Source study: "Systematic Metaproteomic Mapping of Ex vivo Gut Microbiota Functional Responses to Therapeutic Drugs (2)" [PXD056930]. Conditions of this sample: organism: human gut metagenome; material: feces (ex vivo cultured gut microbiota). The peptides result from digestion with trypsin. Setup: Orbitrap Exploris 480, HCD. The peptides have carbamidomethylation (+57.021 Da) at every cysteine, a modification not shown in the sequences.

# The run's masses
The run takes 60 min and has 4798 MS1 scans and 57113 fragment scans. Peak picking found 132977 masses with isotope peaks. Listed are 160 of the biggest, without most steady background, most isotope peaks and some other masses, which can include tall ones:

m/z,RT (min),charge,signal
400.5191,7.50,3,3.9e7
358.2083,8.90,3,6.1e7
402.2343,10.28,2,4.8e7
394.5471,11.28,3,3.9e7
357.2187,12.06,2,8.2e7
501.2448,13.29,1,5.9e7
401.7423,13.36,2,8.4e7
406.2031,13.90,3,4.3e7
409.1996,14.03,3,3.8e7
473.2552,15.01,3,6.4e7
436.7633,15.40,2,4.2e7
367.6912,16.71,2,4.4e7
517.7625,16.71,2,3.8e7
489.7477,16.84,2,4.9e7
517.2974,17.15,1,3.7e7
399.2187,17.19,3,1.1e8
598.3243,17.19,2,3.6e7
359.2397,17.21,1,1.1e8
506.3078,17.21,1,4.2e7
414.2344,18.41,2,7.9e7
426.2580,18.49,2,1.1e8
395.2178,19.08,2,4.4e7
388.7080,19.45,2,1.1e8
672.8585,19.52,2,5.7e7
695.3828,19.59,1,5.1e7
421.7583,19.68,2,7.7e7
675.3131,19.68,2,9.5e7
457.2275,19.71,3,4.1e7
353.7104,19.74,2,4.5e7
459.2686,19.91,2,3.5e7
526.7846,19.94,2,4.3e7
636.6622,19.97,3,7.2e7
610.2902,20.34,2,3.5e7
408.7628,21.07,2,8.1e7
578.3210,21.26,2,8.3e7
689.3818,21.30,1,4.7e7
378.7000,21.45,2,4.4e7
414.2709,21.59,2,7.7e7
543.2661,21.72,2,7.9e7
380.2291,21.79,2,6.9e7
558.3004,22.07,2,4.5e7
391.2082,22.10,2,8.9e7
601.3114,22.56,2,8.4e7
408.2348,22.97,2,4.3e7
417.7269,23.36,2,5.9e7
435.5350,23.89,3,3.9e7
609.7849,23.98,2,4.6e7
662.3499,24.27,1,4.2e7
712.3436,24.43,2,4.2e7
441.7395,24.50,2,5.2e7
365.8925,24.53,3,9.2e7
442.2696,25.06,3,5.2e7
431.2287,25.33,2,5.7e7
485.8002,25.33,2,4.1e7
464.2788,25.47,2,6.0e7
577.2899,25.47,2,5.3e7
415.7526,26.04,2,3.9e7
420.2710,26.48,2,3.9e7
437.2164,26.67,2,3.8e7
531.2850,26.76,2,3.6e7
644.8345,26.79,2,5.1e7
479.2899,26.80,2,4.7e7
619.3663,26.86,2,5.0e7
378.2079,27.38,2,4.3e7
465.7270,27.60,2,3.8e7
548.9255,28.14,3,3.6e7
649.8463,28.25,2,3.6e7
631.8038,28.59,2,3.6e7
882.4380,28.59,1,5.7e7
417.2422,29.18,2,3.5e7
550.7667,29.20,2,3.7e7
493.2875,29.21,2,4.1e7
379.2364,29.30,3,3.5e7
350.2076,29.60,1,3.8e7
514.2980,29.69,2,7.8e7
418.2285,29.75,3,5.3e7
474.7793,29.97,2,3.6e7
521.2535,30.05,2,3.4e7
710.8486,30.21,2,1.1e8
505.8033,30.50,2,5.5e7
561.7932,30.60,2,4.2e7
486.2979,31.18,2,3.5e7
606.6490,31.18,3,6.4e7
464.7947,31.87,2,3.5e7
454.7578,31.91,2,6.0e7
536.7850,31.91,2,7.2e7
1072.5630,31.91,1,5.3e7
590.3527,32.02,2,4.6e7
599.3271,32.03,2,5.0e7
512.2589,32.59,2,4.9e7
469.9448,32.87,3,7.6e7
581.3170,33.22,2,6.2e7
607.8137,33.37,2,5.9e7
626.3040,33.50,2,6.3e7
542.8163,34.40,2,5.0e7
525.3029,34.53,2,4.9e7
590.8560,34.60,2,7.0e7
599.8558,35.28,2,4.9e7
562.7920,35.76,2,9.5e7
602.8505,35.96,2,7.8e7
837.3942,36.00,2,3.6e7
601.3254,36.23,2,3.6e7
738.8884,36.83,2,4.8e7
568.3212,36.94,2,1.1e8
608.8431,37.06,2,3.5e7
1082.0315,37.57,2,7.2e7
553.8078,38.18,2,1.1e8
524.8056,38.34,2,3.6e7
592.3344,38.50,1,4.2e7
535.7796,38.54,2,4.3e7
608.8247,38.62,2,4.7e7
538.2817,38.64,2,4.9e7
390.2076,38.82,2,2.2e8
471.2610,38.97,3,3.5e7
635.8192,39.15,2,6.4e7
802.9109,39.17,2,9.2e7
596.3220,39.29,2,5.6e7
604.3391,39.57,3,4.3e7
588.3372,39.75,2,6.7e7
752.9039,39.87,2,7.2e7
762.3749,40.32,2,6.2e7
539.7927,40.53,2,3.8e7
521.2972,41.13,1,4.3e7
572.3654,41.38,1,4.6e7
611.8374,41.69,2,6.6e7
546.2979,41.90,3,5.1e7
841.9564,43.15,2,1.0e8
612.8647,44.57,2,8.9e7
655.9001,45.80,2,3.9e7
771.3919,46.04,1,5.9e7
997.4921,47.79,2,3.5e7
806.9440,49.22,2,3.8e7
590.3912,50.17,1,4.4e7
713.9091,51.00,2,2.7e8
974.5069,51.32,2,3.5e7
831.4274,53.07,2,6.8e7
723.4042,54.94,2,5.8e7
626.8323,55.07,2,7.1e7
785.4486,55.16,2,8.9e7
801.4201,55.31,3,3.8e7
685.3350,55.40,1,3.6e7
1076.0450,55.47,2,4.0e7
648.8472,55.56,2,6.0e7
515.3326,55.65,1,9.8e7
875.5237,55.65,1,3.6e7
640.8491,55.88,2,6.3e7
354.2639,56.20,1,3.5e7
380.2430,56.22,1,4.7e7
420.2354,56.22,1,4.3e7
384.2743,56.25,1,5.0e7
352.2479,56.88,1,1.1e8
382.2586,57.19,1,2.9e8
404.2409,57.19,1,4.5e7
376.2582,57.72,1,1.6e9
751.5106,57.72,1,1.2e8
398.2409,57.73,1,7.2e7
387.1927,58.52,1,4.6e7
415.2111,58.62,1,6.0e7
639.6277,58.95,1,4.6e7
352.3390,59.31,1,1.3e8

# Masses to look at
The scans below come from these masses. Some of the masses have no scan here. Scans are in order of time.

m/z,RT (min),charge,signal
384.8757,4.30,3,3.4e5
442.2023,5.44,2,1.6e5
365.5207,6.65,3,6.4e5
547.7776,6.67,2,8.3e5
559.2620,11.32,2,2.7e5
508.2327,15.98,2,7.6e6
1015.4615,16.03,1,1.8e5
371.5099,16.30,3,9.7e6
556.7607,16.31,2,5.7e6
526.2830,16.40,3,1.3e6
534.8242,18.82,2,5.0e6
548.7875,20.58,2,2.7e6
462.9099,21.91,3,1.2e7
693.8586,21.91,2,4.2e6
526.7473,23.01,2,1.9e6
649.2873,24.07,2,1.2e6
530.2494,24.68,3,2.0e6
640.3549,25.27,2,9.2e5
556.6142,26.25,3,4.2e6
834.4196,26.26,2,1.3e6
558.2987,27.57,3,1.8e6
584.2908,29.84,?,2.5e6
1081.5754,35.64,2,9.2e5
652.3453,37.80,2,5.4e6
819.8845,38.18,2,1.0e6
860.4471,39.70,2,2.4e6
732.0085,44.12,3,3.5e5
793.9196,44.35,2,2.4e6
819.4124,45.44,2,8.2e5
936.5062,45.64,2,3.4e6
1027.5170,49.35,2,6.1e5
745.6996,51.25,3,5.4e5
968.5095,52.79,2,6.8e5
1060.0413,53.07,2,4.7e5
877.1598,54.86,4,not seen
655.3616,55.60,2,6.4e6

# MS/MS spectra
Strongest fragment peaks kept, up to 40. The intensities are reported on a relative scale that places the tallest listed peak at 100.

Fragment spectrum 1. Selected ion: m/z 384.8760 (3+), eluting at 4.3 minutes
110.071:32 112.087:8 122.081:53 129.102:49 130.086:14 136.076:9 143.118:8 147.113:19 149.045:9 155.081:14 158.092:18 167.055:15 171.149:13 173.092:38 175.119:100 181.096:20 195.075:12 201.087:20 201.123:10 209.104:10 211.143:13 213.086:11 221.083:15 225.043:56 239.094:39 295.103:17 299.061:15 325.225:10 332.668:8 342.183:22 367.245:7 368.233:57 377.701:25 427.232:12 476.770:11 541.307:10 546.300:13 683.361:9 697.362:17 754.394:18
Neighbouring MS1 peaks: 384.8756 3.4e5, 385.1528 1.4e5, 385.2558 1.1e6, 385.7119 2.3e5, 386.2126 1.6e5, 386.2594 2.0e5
Assignments: 147.113 = y1 +K; 546.300 = y5; 683.361 = y6 +H; 342.183 = y6++; 754.394 = y7 +A; 377.701 = y7++; 427.232 = y8++ +V; 476.770 = y9++ +V; 201.087 = b2 +AE; 129.102 = y1-H2O; 130.086 = y1-NH3; 173.092 = a2; 110.071 = imm H; 112.087 = imm R-NH3
Best match: AEVVAHGRGEK
Probability correct: 99%

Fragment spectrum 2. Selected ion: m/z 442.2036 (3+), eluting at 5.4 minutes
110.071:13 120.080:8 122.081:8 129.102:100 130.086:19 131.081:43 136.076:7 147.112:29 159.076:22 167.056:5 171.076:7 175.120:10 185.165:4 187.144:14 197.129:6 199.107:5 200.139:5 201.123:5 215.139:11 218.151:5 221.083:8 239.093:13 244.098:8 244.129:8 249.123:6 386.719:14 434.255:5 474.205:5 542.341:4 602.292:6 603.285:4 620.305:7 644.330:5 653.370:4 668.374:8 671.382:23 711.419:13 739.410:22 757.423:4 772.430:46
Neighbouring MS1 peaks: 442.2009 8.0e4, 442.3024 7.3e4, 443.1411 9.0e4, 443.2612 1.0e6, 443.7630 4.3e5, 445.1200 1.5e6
Assignments: no assignments
Best match: no reliable match

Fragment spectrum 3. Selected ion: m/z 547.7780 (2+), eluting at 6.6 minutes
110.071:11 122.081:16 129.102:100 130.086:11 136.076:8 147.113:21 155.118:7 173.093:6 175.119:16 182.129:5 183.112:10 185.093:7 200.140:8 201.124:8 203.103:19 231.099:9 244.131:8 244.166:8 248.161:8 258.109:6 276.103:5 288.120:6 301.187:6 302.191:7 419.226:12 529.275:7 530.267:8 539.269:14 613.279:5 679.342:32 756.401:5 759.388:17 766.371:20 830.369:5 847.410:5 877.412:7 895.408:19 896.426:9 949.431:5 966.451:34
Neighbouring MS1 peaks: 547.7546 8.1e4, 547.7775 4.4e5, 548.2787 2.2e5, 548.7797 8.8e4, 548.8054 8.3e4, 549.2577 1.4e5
Assignments: 147.113 = y1 +K; 248.161 = y2 +T; 419.226 = y4 +GN; 679.342 = y6 +PY; 766.371 = y7 +S; 895.408 = y8 +E; 966.451 = y9 +A; 200.140 = b2 +KA; 847.410 = b8; 129.102 = y1-H2O; 130.086 = y1-NH3; 877.412 = y8-H2O; 949.431 = y9-NH3; 182.129 = b2-H2O; 183.112 = b2-NH3; 830.369 = b8-NH3; 301.187 = a3; 539.269 = parent-NH3++; 185.093 = int SP; 288.120 = int AES; 136.076 = imm Y
Best match: KAESPYGNTK
Probability correct: 99%

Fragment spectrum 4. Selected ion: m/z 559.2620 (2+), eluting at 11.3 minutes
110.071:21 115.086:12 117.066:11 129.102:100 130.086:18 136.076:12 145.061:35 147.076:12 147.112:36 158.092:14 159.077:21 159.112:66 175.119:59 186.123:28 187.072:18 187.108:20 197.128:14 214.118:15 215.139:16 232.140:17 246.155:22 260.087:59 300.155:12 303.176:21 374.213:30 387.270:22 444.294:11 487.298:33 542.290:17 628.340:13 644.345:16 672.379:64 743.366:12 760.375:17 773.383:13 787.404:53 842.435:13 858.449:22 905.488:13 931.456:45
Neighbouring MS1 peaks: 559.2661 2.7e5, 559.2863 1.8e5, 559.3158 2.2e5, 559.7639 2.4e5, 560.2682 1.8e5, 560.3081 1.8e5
Assignments: 175.119 = y1 +R; 246.155 = y2 +A; 303.176 = y3 +G; 374.213 = y4 +A; 487.298 = y5 +L; 672.379 = y7 +GQ; 787.404 = y8 +D; 858.449 = y9 +A; 145.061 = b2 +SG; 260.087 = b3 +D; 158.092 = y1-NH3; 117.066 = a2; 159.077 = int DA-CO; 187.072 = int DA
Best match: SGDADGQLAGAR
Probability correct: 99%

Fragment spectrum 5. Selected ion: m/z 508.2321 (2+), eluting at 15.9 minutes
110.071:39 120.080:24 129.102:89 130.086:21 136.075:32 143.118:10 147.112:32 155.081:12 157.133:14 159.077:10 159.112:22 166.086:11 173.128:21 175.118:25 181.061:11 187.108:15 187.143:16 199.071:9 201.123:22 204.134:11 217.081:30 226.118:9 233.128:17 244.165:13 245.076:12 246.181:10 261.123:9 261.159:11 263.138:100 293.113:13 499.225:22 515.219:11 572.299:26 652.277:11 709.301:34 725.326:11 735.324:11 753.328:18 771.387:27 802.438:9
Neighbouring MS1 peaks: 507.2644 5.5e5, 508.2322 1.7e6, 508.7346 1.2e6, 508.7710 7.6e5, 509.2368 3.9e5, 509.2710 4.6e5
Assignments: 166.086 = y1 +F; 263.138 = y2 +P; 771.387 = y7; 245.076 = b2 +DE; 515.219 = b5 +GGR; 652.277 = b6 +H; 753.328 = b7 +T; 217.081 = a2; 725.326 = a7; 499.225 = parent-H2O++; 110.071 = imm H; 120.080 = imm F
Best match: DEGGRHTPF
Probability correct: 99%

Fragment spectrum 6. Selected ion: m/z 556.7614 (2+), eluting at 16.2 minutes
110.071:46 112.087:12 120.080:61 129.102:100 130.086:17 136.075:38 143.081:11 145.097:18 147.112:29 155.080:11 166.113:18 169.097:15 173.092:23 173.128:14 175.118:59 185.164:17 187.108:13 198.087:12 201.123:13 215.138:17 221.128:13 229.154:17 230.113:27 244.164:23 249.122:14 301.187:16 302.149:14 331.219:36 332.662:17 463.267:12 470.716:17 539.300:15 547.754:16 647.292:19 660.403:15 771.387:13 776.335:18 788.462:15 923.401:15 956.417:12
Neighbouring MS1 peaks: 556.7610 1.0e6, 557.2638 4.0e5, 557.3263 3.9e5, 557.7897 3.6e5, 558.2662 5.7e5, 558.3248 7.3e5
Assignments: 175.118 = y1 +R; 331.219 = y2 +R; 332.662 = y5++ +SMD; 470.716 = y7++ +FE; 173.092 = b2 +AT; 647.292 = y5-NH3; 776.335 = y6-NH3; 923.401 = y7-NH3; 155.080 = b2-H2O; 302.149 = b3-H2O; 145.097 = a2; 547.754 = parent-H2O++; 112.087 = imm R-NH3; 120.080 = imm F
Best match: ATFESMDRR
Probability correct: 95%

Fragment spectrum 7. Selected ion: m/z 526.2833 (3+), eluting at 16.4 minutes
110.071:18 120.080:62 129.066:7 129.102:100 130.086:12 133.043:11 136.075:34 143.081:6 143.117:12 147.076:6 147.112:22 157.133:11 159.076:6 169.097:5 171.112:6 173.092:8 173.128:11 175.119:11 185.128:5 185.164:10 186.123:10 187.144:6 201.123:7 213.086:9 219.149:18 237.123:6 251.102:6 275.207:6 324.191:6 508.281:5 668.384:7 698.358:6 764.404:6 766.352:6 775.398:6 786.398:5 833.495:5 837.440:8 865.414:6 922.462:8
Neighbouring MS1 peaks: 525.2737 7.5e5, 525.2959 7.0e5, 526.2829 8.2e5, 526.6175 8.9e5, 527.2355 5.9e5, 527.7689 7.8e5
Assignments: 147.112 = y1 +K; 275.207 = y2 +K; 833.495 = y7; 186.123 = b2 +GK; 129.102 = y1-H2O; 130.086 = y1-NH3; 169.097 = b2-NH3; 133.043 = imm C(cam)
Best match: GKQTAEECTALLKK
Probability correct: 90%

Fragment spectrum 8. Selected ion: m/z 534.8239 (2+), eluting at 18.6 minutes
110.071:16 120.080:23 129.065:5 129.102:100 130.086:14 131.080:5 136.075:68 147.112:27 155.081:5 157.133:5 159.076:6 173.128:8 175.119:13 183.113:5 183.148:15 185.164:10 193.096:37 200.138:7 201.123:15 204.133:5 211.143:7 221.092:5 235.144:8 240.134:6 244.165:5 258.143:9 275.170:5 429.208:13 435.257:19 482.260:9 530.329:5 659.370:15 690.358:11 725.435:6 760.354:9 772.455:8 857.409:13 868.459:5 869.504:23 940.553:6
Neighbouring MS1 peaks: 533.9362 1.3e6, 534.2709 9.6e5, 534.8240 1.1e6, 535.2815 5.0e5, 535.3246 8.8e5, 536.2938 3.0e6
Assignments: 147.112 = y1 +K; 275.170 = y2 +Q; 530.329 = y5 +AAL; 659.370 = y6 +E; 772.455 = y7 +I; 869.504 = y8 +P; 435.257 = y8++; 200.138 = b2 +KA; 129.102 = y1-H2O; 130.086 = y1-NH3; 258.143 = y2-NH3; 183.113 = b2-NH3; 482.260 = int PIEAA
Best match: KAPIEAALQK
Probability correct: 99%

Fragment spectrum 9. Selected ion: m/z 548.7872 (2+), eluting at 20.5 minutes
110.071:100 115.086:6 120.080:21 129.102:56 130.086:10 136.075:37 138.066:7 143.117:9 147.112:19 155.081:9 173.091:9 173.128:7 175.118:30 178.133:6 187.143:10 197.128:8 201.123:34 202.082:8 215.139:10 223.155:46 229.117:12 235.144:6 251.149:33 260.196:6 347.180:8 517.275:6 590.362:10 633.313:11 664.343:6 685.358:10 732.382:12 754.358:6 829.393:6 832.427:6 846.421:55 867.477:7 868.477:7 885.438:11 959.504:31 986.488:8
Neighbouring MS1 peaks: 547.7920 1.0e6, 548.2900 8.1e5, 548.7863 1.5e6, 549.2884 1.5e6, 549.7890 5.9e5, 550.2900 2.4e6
Assignments: 175.118 = y1 +R; 633.313 = y5; 732.382 = y6 +V; 846.421 = y7 +N; 959.504 = y8 +L; 251.149 = b2 +HL; 829.393 = y7-NH3; 347.180 = b3-H2O; 223.155 = a2; 110.071 = imm H
Best match: HLNVNVMNR
Probability correct: 99%

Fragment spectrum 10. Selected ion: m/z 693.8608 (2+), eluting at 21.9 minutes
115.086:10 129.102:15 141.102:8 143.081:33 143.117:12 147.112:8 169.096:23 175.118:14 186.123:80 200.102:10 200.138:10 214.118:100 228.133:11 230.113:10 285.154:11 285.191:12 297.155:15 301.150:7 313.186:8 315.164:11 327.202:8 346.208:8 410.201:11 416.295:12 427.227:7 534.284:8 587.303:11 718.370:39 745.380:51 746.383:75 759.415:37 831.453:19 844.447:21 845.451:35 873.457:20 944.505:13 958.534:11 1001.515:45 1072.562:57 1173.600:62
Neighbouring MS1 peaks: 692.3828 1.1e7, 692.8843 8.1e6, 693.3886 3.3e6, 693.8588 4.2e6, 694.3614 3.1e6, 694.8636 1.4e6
Assignments: 175.118 = y1 +R; 416.295 = y3 +LK; 759.415 = y6 +PMD; 873.457 = y7 +N; 1001.515 = y9 +GA; 1072.562 = y10 +A; 1173.600 = y11 +T; 587.303 = y11++; 214.118 = b2 +NV; 315.164 = b3 +T; 297.155 = b3-H2O; 186.123 = a2; 200.102 = int AGA; 230.113 = int TAG; 301.150 = int TAGA
Best match: NVTAGANPMDLKR
Probability correct: 99%
Likely also present: AAAVNIVPNSTGAAK [z=2] - 143.081 = b2; 147.112 = y1; 313.186 = b4; 346.208 = y4; 427.227 = b5; 534.284 = y6; 745.380 = y8; 844.447 = y9

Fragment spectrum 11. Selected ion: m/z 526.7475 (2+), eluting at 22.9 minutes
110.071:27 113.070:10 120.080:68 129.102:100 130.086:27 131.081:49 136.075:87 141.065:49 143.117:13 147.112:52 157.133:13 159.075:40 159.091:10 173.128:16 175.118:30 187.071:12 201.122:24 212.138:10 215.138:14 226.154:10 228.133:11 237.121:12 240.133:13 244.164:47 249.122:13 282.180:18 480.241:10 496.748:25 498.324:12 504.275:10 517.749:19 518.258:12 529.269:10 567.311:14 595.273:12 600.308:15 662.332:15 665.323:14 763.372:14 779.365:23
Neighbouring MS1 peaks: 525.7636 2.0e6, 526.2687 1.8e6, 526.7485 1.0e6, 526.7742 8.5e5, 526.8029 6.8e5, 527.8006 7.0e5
Assignments: 147.112 = y1 +K; 480.241 = y4 +FAD; 595.273 = y5 +D; 187.071 = b2 +AD; 129.102 = y1-H2O; 130.086 = y1-NH3; 159.075 = a2; 517.749 = parent-H2O++; 120.080 = imm F
Best match: ADGTIDFADK
Probability correct: 80%

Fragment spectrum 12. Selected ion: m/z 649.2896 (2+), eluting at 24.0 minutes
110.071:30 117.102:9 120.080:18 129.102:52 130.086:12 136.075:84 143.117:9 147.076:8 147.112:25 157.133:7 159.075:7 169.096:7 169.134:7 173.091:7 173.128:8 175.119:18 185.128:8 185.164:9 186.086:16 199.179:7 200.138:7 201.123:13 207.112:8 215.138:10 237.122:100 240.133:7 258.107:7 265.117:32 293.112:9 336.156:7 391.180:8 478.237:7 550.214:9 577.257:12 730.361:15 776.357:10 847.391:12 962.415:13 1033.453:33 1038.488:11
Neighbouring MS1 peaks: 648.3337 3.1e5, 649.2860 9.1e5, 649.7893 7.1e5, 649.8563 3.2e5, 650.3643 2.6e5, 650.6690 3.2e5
Assignments: 147.112 = y1 +K; 391.180 = y3 +DE; 577.257 = y4 +W; 776.357 = y6 +AQ; 847.391 = y7 +A; 962.415 = y8 +D; 1033.453 = y9 +A; 265.117 = b2 +TY; 336.156 = b3 +A; 129.102 = y1-H2O; 130.086 = y1-NH3; 237.122 = a2; 258.107 = int ADA; 136.075 = imm Y
Best match: TYADAAQWDEK
Probability correct: 99%

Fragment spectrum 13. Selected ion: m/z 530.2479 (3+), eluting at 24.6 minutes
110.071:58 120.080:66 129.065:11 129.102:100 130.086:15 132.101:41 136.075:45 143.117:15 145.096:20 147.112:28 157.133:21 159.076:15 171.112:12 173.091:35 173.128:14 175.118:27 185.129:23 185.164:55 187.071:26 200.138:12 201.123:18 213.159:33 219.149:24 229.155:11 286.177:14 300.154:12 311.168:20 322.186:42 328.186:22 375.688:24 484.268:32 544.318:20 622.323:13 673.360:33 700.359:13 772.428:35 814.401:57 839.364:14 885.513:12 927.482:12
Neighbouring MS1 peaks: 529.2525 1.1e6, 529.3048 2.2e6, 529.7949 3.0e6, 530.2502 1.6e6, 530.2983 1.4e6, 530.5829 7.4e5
Assignments: 175.118 = y1 +R; 322.186 = y2 +F; 839.364 = y7; 484.268 = b4; 311.168 = b5++ +H; 375.688 = b6++ +E; 120.080 = b2-NH3++; 110.071 = imm H
Best match: RVPMHEMEAADFR
Probability correct: 90%

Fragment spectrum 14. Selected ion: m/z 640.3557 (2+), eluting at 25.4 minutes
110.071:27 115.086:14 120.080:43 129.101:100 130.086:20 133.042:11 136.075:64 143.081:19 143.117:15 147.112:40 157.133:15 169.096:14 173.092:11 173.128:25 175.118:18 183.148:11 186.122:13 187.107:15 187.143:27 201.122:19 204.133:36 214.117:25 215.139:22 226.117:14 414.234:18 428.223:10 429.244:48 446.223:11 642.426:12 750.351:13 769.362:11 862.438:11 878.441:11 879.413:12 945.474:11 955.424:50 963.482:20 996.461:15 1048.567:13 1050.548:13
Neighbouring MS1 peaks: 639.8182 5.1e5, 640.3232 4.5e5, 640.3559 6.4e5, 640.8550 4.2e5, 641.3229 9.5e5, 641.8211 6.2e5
Assignments: 147.112 = y1 +K; 204.133 = y2 +G; 428.223 = b4; 862.438 = b8; 963.482 = b9 +T; 129.101 = y1-H2O; 130.086 = y1-NH3; 186.122 = y2-H2O; 187.107 = y2-NH3; 1048.567 = y10-H2O; 945.474 = b9-H2O; 136.075 = imm Y
Best match: GRVDIYTGTLGK
Probability correct: 90%

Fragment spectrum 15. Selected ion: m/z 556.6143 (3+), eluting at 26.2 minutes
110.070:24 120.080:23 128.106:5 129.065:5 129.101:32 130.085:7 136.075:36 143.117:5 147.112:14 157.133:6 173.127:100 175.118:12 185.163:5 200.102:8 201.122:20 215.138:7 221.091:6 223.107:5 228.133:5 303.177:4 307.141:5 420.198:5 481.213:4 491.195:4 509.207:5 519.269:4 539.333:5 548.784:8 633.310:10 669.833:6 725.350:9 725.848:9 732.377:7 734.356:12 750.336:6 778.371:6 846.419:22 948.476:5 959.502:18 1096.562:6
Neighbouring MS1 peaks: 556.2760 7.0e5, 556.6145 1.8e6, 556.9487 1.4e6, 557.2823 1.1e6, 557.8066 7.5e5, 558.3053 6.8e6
Against scan 9, the neutral mass is about 571.26 Da heavier. Shared peaks include scan 9's y1, y5, y6, y7 and y8.
Assignments: 175.118 = y1 +R; 420.198 = y3 +MN; 519.269 = y4 +V; 633.310 = y5 +N; 732.377 = y6 +V; 846.419 = y7 +N; 959.502 = y8 +L; 1096.562 = y9 +H; 548.784 = y9++; 669.833 = y12++ +GGQ; 734.356 = y13++ +E; 201.122 = b2 +SI; 725.350 = y13-H2O++; 725.848 = y13-NH3++; 173.127 = a2; 228.133 = int LN; 110.070 = imm H
Best match: SIEGGQHLNVNVMNR
Probability correct: 99%

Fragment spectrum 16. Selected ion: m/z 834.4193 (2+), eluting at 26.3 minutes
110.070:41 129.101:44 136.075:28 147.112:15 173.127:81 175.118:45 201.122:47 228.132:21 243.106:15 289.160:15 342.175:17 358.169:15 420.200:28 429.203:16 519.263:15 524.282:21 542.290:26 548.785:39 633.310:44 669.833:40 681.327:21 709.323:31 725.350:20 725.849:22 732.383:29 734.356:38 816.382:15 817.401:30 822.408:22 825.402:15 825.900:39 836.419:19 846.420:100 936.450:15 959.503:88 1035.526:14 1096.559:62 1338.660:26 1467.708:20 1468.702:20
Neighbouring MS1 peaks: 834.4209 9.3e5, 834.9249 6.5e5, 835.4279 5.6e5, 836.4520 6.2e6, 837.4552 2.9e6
The same neutral mass as scan 15, at another charge and at about the same time. Recurring here: that scan's y5, y6, y7, y8, y9, y9++, y12++ and y13++.
Assignments: 175.118 = y1 +R; 289.160 = y2 +N; 420.200 = y3 +M; 519.263 = y4 +V; 633.310 = y5 +N; 732.383 = y6 +V; 846.420 = y7 +N; 959.503 = y8 +L; 1096.559 = y9 +H; 548.785 = y9++; 1338.660 = y12 +GGQ; 669.833 = y12++; 1467.708 = y13 +E; 734.356 = y13++; 201.122 = b2 +SI; 709.323 = b7; 822.408 = b8 +L; 936.450 = b9 +N; 1035.526 = b10 +V; 725.350 = y13-H2O++; 725.849 = y13-NH3++; 681.327 = b13-H2O++; 173.127 = a2; 825.402 = parent-H2O++; 825.900 = parent-NH3++; 228.132 = int LN; 243.106 = int GGQ; 110.070 = imm H; 1468.702 = y13 isotope
Best match: SIEGGQHLNVNVMNR
Probability correct: 99%

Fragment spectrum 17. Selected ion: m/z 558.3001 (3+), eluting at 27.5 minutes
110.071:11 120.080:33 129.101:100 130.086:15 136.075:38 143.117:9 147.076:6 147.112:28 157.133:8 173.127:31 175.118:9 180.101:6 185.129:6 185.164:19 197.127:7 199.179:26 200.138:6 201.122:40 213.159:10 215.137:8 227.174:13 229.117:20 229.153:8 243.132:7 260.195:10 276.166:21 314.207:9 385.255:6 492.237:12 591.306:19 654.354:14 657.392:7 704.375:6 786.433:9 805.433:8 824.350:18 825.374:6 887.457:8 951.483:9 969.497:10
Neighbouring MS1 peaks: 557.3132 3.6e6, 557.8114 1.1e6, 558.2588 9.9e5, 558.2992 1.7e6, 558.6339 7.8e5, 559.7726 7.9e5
Assignments: 175.118 = y1 +R; 276.166 = y2 +T; 492.237 = y4 +TD; 591.306 = y5 +V; 969.497 = b9; 951.483 = b9-H2O
Best match: IRPTLEN[+0.9840]GSIVTDTR
Probability correct: 80%

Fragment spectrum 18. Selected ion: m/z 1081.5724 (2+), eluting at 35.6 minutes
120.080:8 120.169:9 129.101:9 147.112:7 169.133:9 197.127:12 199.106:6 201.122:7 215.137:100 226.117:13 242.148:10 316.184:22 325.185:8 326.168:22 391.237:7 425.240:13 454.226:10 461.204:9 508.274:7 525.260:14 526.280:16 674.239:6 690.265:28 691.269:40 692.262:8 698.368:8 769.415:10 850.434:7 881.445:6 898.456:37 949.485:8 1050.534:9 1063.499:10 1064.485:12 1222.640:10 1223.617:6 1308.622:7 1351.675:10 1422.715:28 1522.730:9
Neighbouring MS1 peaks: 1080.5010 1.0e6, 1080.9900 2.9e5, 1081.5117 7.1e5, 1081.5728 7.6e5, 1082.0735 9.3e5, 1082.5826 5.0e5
Assignments: 215.137 = y2 +PV; 316.184 = y3 +T; 769.415 = b7; 898.456 = b8 +E; 1222.640 = b11 +PQV; 1351.675 = b12 +E; 1422.715 = b13 +A; 197.127 = y2-H2O; 526.280 = y5-H2O; 199.106 = int TP; 201.122 = int VT; 226.117 = int PQ; 325.185 = int PQV; 326.168 = int PVE; 425.240 = int PVEV; 454.226 = int EPQV; 525.260 = int PQVEA
Best match: AKQQELAEPQVEAPVEVTPV
Probability correct: 90%

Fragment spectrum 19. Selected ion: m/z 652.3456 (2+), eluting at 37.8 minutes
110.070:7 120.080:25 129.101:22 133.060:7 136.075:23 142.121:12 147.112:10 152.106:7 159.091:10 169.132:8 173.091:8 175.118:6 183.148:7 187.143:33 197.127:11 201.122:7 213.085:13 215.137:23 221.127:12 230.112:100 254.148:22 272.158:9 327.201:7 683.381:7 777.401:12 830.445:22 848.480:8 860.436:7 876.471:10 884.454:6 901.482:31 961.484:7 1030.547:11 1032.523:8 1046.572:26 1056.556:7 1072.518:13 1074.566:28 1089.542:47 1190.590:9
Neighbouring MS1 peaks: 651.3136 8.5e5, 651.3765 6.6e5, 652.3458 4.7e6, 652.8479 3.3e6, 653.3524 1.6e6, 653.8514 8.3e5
Assignments: 133.060 = y1 +N; 230.112 = y2 +P; 683.381 = y6; 830.445 = y7 +F; 901.482 = y8 +A; 1032.523 = y9 +M; 1089.542 = y10 +G; 1190.590 = y11 +T; 215.137 = b2 +LT; 272.158 = b3 +G; 777.401 = b7; 876.471 = b8 +V; 1074.566 = b10 +PT; 213.085 = y2-NH3; 884.454 = y8-NH3; 1072.518 = y10-NH3; 197.127 = b2-H2O; 254.148 = b3-H2O; 1056.556 = b10-H2O; 187.143 = a2; 848.480 = a8; 1046.572 = a10; 120.080 = imm F
Best match: LTGMAFRVPTPN
Probability correct: 99%

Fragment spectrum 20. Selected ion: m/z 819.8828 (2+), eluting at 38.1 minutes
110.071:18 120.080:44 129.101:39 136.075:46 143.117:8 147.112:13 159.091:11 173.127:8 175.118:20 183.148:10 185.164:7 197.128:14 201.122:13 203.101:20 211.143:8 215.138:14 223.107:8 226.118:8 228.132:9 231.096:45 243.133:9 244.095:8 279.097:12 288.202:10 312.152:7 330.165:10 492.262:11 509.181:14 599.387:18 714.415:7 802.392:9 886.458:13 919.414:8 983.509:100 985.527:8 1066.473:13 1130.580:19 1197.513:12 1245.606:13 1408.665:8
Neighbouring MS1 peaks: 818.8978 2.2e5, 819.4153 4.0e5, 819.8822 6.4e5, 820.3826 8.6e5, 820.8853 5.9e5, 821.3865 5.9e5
Assignments: 175.118 = y1 +R; 288.202 = y2 +I; 599.387 = y5 +TPI; 714.415 = y6 +D; 886.458 = y8 +GD; 983.509 = y9 +P; 492.262 = y9++; 1130.580 = y10 +F; 1245.606 = y11 +D; 1408.665 = y12 +Y; 231.096 = b2 +TE; 509.181 = b4 +YD; 203.101 = a2; 183.148 = int PI-CO; 211.143 = int PI; 279.097 = int YD; 120.080 = imm F; 136.075 = imm Y
Best match: TEYDFPGDDTPIIR
Probability correct: 99%

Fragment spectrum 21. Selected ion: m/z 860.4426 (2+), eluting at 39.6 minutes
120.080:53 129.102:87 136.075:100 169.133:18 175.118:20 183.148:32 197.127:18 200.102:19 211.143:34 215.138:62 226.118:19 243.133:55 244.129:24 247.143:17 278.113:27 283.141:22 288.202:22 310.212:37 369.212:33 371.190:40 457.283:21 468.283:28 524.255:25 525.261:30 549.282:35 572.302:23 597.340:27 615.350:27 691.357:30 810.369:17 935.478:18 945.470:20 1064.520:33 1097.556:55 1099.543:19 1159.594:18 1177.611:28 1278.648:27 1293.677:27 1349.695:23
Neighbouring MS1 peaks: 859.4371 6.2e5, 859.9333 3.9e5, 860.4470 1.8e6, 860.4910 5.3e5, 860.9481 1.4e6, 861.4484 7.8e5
Assignments: 691.357 = y7; 935.478 = y9 +ML; 1064.520 = y10 +E; 1177.611 = y11 +I; 1278.648 = y12 +T; 1349.695 = y13 +A; 243.133 = b2 +LE; 371.190 = b3 +Q; 524.255 = y10-NH3++; 1159.594 = y11-H2O; 525.261 = b5-H2O; 215.138 = a2
Best match: LEQATIEMLGTADKVT
Probability correct: 90%

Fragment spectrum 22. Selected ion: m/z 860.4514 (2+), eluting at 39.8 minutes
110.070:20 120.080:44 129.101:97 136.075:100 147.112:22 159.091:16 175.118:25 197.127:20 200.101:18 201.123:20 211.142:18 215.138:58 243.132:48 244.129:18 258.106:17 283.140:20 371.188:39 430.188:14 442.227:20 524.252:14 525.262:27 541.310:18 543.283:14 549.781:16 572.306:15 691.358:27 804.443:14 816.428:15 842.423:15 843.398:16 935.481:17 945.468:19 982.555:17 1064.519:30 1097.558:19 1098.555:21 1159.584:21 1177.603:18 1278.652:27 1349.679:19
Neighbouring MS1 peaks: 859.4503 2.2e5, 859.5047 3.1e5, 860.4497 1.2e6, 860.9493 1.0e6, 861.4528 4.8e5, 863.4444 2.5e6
Same precursor as scan 21 and at about the same time. The peaks in common include scan 21's b2, b3, y7, y9, y10, y11, y12 and y13.
Assignments: 691.358 = y7; 804.443 = y8 +L; 935.481 = y9 +M; 1064.519 = y10 +E; 1177.603 = y11 +I; 1278.652 = y12 +T; 1349.679 = y13 +A; 243.132 = b2 +LE; 371.188 = b3 +Q; 442.227 = b4 +A; 201.123 = y2-H2O; 524.252 = y10-NH3++; 1159.584 = y11-H2O; 525.262 = b5-H2O; 215.138 = a2; 430.188 = int EQAT
Best match: LEQATIEMLGTADKVT
Probability correct: 90%

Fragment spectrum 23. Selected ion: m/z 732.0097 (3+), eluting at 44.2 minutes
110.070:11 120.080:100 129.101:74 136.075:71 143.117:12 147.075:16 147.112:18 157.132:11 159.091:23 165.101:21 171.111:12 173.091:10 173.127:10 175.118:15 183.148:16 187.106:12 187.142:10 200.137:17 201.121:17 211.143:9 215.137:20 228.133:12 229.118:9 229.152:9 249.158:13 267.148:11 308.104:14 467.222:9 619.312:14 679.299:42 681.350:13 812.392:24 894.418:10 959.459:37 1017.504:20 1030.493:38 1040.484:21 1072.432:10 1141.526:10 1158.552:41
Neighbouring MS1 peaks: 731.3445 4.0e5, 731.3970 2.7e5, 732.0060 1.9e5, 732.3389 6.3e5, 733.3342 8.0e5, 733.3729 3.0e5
Assignments: 175.118 = y1 +R; 467.222 = y3 +YE; 679.299 = y5 +PD; 1072.432 = y8 +FMD; 894.418 = b9-H2O; 110.070 = imm H; 120.080 = imm F; 136.075 = imm Y
Best match: STADHIISSPLFMDPDYER
Probability correct: 60%

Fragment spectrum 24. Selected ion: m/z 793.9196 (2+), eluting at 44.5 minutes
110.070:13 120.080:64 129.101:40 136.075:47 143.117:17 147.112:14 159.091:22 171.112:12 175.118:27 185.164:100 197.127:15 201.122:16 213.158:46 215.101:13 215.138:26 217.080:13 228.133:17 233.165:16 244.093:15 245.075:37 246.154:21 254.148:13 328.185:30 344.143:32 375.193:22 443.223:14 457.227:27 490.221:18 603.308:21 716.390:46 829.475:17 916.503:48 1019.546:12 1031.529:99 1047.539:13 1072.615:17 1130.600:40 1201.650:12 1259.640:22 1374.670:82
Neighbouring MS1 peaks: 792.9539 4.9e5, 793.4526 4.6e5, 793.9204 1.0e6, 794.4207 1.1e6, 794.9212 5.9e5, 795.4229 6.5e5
Assignments: 175.118 = y1 +R; 246.154 = y2 +A; 375.193 = y3 +E; 490.221 = y4 +D; 603.308 = y5 +I; 716.390 = y6 +L; 829.475 = y7 +I; 916.503 = y8 +S; 1031.529 = y9 +D; 1130.600 = y10 +V; 1259.640 = y11 +E; 1374.670 = y12 +D; 213.158 = b2 +IV; 328.185 = b3 +D; 457.227 = b4 +E; 185.164 = a2; 201.122 = int SI; 215.101 = int VD; 217.080 = int DE-CO; 245.075 = int DE; 344.143 = int VDE
Best match: IVDEVDSILIDEAR
Probability correct: 70%
Competing matches: LVDEVDSILIDEAR [30%]
The I/L forms fit the peaks equally well.

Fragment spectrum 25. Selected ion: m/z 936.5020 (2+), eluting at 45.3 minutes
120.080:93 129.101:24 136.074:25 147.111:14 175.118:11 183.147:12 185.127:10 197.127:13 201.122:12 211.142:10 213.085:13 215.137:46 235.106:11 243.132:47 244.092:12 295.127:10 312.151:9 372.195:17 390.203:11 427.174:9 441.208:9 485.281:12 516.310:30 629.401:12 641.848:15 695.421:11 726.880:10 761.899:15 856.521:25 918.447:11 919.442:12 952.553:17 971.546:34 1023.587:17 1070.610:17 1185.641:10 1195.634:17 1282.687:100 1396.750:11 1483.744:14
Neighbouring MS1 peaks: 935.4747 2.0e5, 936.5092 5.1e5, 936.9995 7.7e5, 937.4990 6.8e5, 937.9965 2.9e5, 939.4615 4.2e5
Assignments: 372.195 = b4; 485.281 = b5 +I; 695.421 = b7 +PI; 952.553 = b10 +SGI; 1023.587 = b11 +A; 1195.634 = b13 +GD; 761.899 = b16++ +QQA; 244.092 = int AGD; 120.080 = imm F
Best match: GGTRIPISGIAGDQQAALF
Probability correct: 90%

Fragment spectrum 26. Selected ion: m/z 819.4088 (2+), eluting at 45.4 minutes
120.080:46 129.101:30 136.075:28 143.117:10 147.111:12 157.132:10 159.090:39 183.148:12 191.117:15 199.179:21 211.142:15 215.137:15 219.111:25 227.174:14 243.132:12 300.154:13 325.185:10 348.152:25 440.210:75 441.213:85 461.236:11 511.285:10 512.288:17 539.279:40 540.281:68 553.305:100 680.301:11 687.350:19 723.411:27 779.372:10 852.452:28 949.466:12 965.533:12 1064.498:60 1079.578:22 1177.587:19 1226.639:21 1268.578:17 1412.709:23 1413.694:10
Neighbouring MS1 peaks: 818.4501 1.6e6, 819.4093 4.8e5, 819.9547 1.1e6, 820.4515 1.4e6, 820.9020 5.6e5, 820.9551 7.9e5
Assignments: no assignments
Best match: no confident match

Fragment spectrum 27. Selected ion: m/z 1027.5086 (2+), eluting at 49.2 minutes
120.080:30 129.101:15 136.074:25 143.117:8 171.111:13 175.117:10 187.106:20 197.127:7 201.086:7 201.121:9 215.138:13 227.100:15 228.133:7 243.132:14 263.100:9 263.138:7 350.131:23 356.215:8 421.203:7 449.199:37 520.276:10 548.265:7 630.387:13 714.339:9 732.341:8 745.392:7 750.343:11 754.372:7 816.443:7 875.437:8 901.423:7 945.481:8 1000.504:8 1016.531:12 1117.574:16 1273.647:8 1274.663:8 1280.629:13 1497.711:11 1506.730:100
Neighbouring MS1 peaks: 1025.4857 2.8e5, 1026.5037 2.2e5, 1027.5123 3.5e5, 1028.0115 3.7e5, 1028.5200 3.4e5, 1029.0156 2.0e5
Assignments: 175.117 = y1 +R; 630.387 = y6; 816.443 = y8 +AD; 1016.531 = y10 +AE; 1117.574 = y11 +T; 1280.629 = y12 +Y; 1506.730 = y14 +PE; 187.106 = b2 +VS; 449.199 = b4 +FD; 548.265 = b5 +V; 421.203 = a4; 143.117 = int IG-CO; 171.111 = int IG; 197.127 = int VP; 201.086 = int AE; 215.138 = int TL; 227.100 = int PE; 263.100 = int FD; 350.131 = int SFD; 120.080 = imm F; 136.074 = imm Y
Best match: VSFDVPEYTAEADAIGTLR
Probability correct: 99%

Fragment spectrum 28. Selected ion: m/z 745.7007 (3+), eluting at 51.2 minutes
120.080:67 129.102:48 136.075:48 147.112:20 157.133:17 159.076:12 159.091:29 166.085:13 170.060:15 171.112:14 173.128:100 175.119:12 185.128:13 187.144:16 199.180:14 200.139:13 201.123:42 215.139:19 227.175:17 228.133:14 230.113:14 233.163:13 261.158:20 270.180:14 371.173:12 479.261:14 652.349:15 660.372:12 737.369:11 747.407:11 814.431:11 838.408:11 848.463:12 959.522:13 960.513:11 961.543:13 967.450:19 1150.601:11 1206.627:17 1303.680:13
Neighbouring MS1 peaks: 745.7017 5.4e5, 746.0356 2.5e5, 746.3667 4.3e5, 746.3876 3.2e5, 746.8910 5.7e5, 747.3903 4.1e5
Assignments: 147.112 = y1 +K; 261.158 = y2 +N; 479.261 = y4 +FA; 838.408 = y7 +DML; 967.450 = y8 +E; 201.123 = b2 +TV; 814.431 = b8; 129.102 = y1-H2O; 173.128 = a2; 120.080 = imm F
Best match: TVTDKAPTPEEVEDMLFANK
Probability correct: 90%

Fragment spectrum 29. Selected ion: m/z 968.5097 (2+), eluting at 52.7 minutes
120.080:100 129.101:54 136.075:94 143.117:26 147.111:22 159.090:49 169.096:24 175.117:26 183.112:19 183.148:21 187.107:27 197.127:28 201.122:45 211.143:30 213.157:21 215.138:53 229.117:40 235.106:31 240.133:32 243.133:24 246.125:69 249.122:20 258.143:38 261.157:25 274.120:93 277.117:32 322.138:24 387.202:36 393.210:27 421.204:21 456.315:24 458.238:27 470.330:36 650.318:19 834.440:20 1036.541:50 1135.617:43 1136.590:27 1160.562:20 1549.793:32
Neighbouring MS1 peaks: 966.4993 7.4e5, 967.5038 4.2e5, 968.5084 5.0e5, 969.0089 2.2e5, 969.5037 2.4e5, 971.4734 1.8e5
Assignments: 147.111 = y1 +K; 834.440 = y8; 1036.541 = y10 +TT; 1135.617 = y11 +V; 1549.793 = y15; 274.120 = b2 +CL; 387.202 = b3 +I; 458.238 = b4 +A; 129.101 = y1-H2O; 246.125 = a2; 240.133 = int GIS-H2O; 258.143 = int GIS
Best match: CLIAEDVVTTGISSLETK
Probability correct: 45%
Competing matches: CIIAEDVVTTGISSLETK [45%]
The I/L forms fit the peaks equally well.

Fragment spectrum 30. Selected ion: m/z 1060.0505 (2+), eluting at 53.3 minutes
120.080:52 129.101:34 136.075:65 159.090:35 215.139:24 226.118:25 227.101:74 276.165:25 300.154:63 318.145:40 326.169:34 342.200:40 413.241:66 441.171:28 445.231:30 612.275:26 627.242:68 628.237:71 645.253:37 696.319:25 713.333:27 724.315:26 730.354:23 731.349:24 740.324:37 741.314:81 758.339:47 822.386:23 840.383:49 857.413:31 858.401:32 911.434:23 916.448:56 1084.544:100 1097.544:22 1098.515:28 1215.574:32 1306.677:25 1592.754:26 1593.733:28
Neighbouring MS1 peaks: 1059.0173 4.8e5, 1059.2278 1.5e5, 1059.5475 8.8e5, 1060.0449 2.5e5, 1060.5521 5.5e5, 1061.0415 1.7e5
Assignments: 916.448 = y8; 1084.544 = y10 +PA; 1215.574 = y11 +M; 1592.754 = y14 +VDY; 342.200 = b3 +LLD; 413.241 = b4 +A; 129.101 = y1-H2O; 300.154 = int LDA; 136.075 = imm Y
Best match: LLDAIVDYMPAPTDVEDIK selected as M+1
Probability correct: 80%

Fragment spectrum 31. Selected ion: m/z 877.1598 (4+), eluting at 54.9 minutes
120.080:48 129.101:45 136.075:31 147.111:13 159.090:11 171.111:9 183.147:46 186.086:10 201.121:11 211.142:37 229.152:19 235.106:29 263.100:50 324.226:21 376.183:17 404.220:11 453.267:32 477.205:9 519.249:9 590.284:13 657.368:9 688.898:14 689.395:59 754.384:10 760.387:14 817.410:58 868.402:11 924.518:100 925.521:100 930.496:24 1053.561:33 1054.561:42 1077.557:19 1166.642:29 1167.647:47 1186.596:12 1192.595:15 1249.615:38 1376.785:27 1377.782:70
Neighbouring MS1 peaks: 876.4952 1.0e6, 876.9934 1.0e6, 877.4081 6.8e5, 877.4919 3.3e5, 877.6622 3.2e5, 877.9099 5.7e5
Assignments: no assignments
Best match: none found

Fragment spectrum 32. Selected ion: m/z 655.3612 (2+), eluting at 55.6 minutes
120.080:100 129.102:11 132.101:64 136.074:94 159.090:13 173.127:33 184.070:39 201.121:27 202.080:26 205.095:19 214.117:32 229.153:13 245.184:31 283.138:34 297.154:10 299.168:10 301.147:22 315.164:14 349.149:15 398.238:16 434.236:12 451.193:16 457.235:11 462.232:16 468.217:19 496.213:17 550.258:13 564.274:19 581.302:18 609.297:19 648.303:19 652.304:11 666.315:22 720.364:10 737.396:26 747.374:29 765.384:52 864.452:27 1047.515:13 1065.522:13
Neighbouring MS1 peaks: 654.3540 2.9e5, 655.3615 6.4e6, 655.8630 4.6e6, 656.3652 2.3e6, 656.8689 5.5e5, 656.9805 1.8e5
Assignments: 132.101 = y1 +L; 245.184 = y2 +I; 205.095 = b2 +FG; 496.213 = b5 +YGA; 609.297 = b6 +L; 666.315 = b7 +G; 765.384 = b8 +V; 864.452 = b9 +V; 1065.522 = b11 +NS; 648.303 = b7-H2O; 747.374 = b8-H2O; 1047.515 = b11-H2O; 468.217 = a5; 581.302 = a6; 173.127 = int SI-CO; 184.070 = int NS-H2O; 201.121 = int SI; 202.080 = int NS; 214.117 = int VN; 283.138 = int VNS-H2O; 297.154 = int NSI-H2O; 299.168 = int GALG; 301.147 = int VNS; 315.164 = int NSI; 349.149 = int GYGA; 120.080 = imm F; 136.074 = imm Y
Best match: FGYGALGVVNSIL
Probability correct: 99%

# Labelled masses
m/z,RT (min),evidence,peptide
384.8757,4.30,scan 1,AEVVAHGRGEK
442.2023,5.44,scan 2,unlabelled
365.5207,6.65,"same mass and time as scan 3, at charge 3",KAESPYGNTK
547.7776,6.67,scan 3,KAESPYGNTK
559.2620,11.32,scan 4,SGDADGQLAGAR
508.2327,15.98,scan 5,DEGGRHTPF
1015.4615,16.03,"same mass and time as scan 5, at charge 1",DEGGRHTPF
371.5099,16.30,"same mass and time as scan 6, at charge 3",ATFESMDRR
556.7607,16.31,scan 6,ATFESMDRR
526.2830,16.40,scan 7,GKQTAEECTALLKK
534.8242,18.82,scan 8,KAPIEAALQK
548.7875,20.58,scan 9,HLNVNVMNR
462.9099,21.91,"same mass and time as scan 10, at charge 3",NVTAGANPMDLKR
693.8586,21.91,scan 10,NVTAGANPMDLKR
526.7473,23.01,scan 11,ADGTIDFADK (uncertain)
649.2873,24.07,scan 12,TYADAAQWDEK
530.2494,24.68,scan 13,RVPMHEMEAADFR
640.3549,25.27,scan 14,GRVDIYTGTLGK
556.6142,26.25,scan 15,SIEGGQHLNVNVMNR
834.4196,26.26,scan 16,SIEGGQHLNVNVMNR
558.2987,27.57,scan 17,IRPTLEN[+0.9840]GSIVTDTR (uncertain)
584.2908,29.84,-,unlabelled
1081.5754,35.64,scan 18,AKQQELAEPQVEAPVEVTPV
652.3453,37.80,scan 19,LTGMAFRVPTPN
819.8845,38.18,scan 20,TEYDFPGDDTPIIR
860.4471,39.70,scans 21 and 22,LEQATIEMLGTADKVT
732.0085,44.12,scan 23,STADHIISSPLFMDPDYER (uncertain)
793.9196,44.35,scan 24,IVDEVDSILIDEAR (I or L uncertain)
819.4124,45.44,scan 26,unlabelled
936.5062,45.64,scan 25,GGTRIPISGIAGDQQAALF
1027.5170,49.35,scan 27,VSFDVPEYTAEADAIGTLR
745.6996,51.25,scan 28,TVTDKAPTPEEVEDMLFANK
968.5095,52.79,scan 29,CLIAEDVVTTGISSLETK (I or L uncertain)
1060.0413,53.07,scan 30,LLDAIVDYMPAPTDVEDIK selected as M+1 (uncertain)
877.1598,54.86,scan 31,unlabelled
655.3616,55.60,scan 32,FGYGALGVVNSIL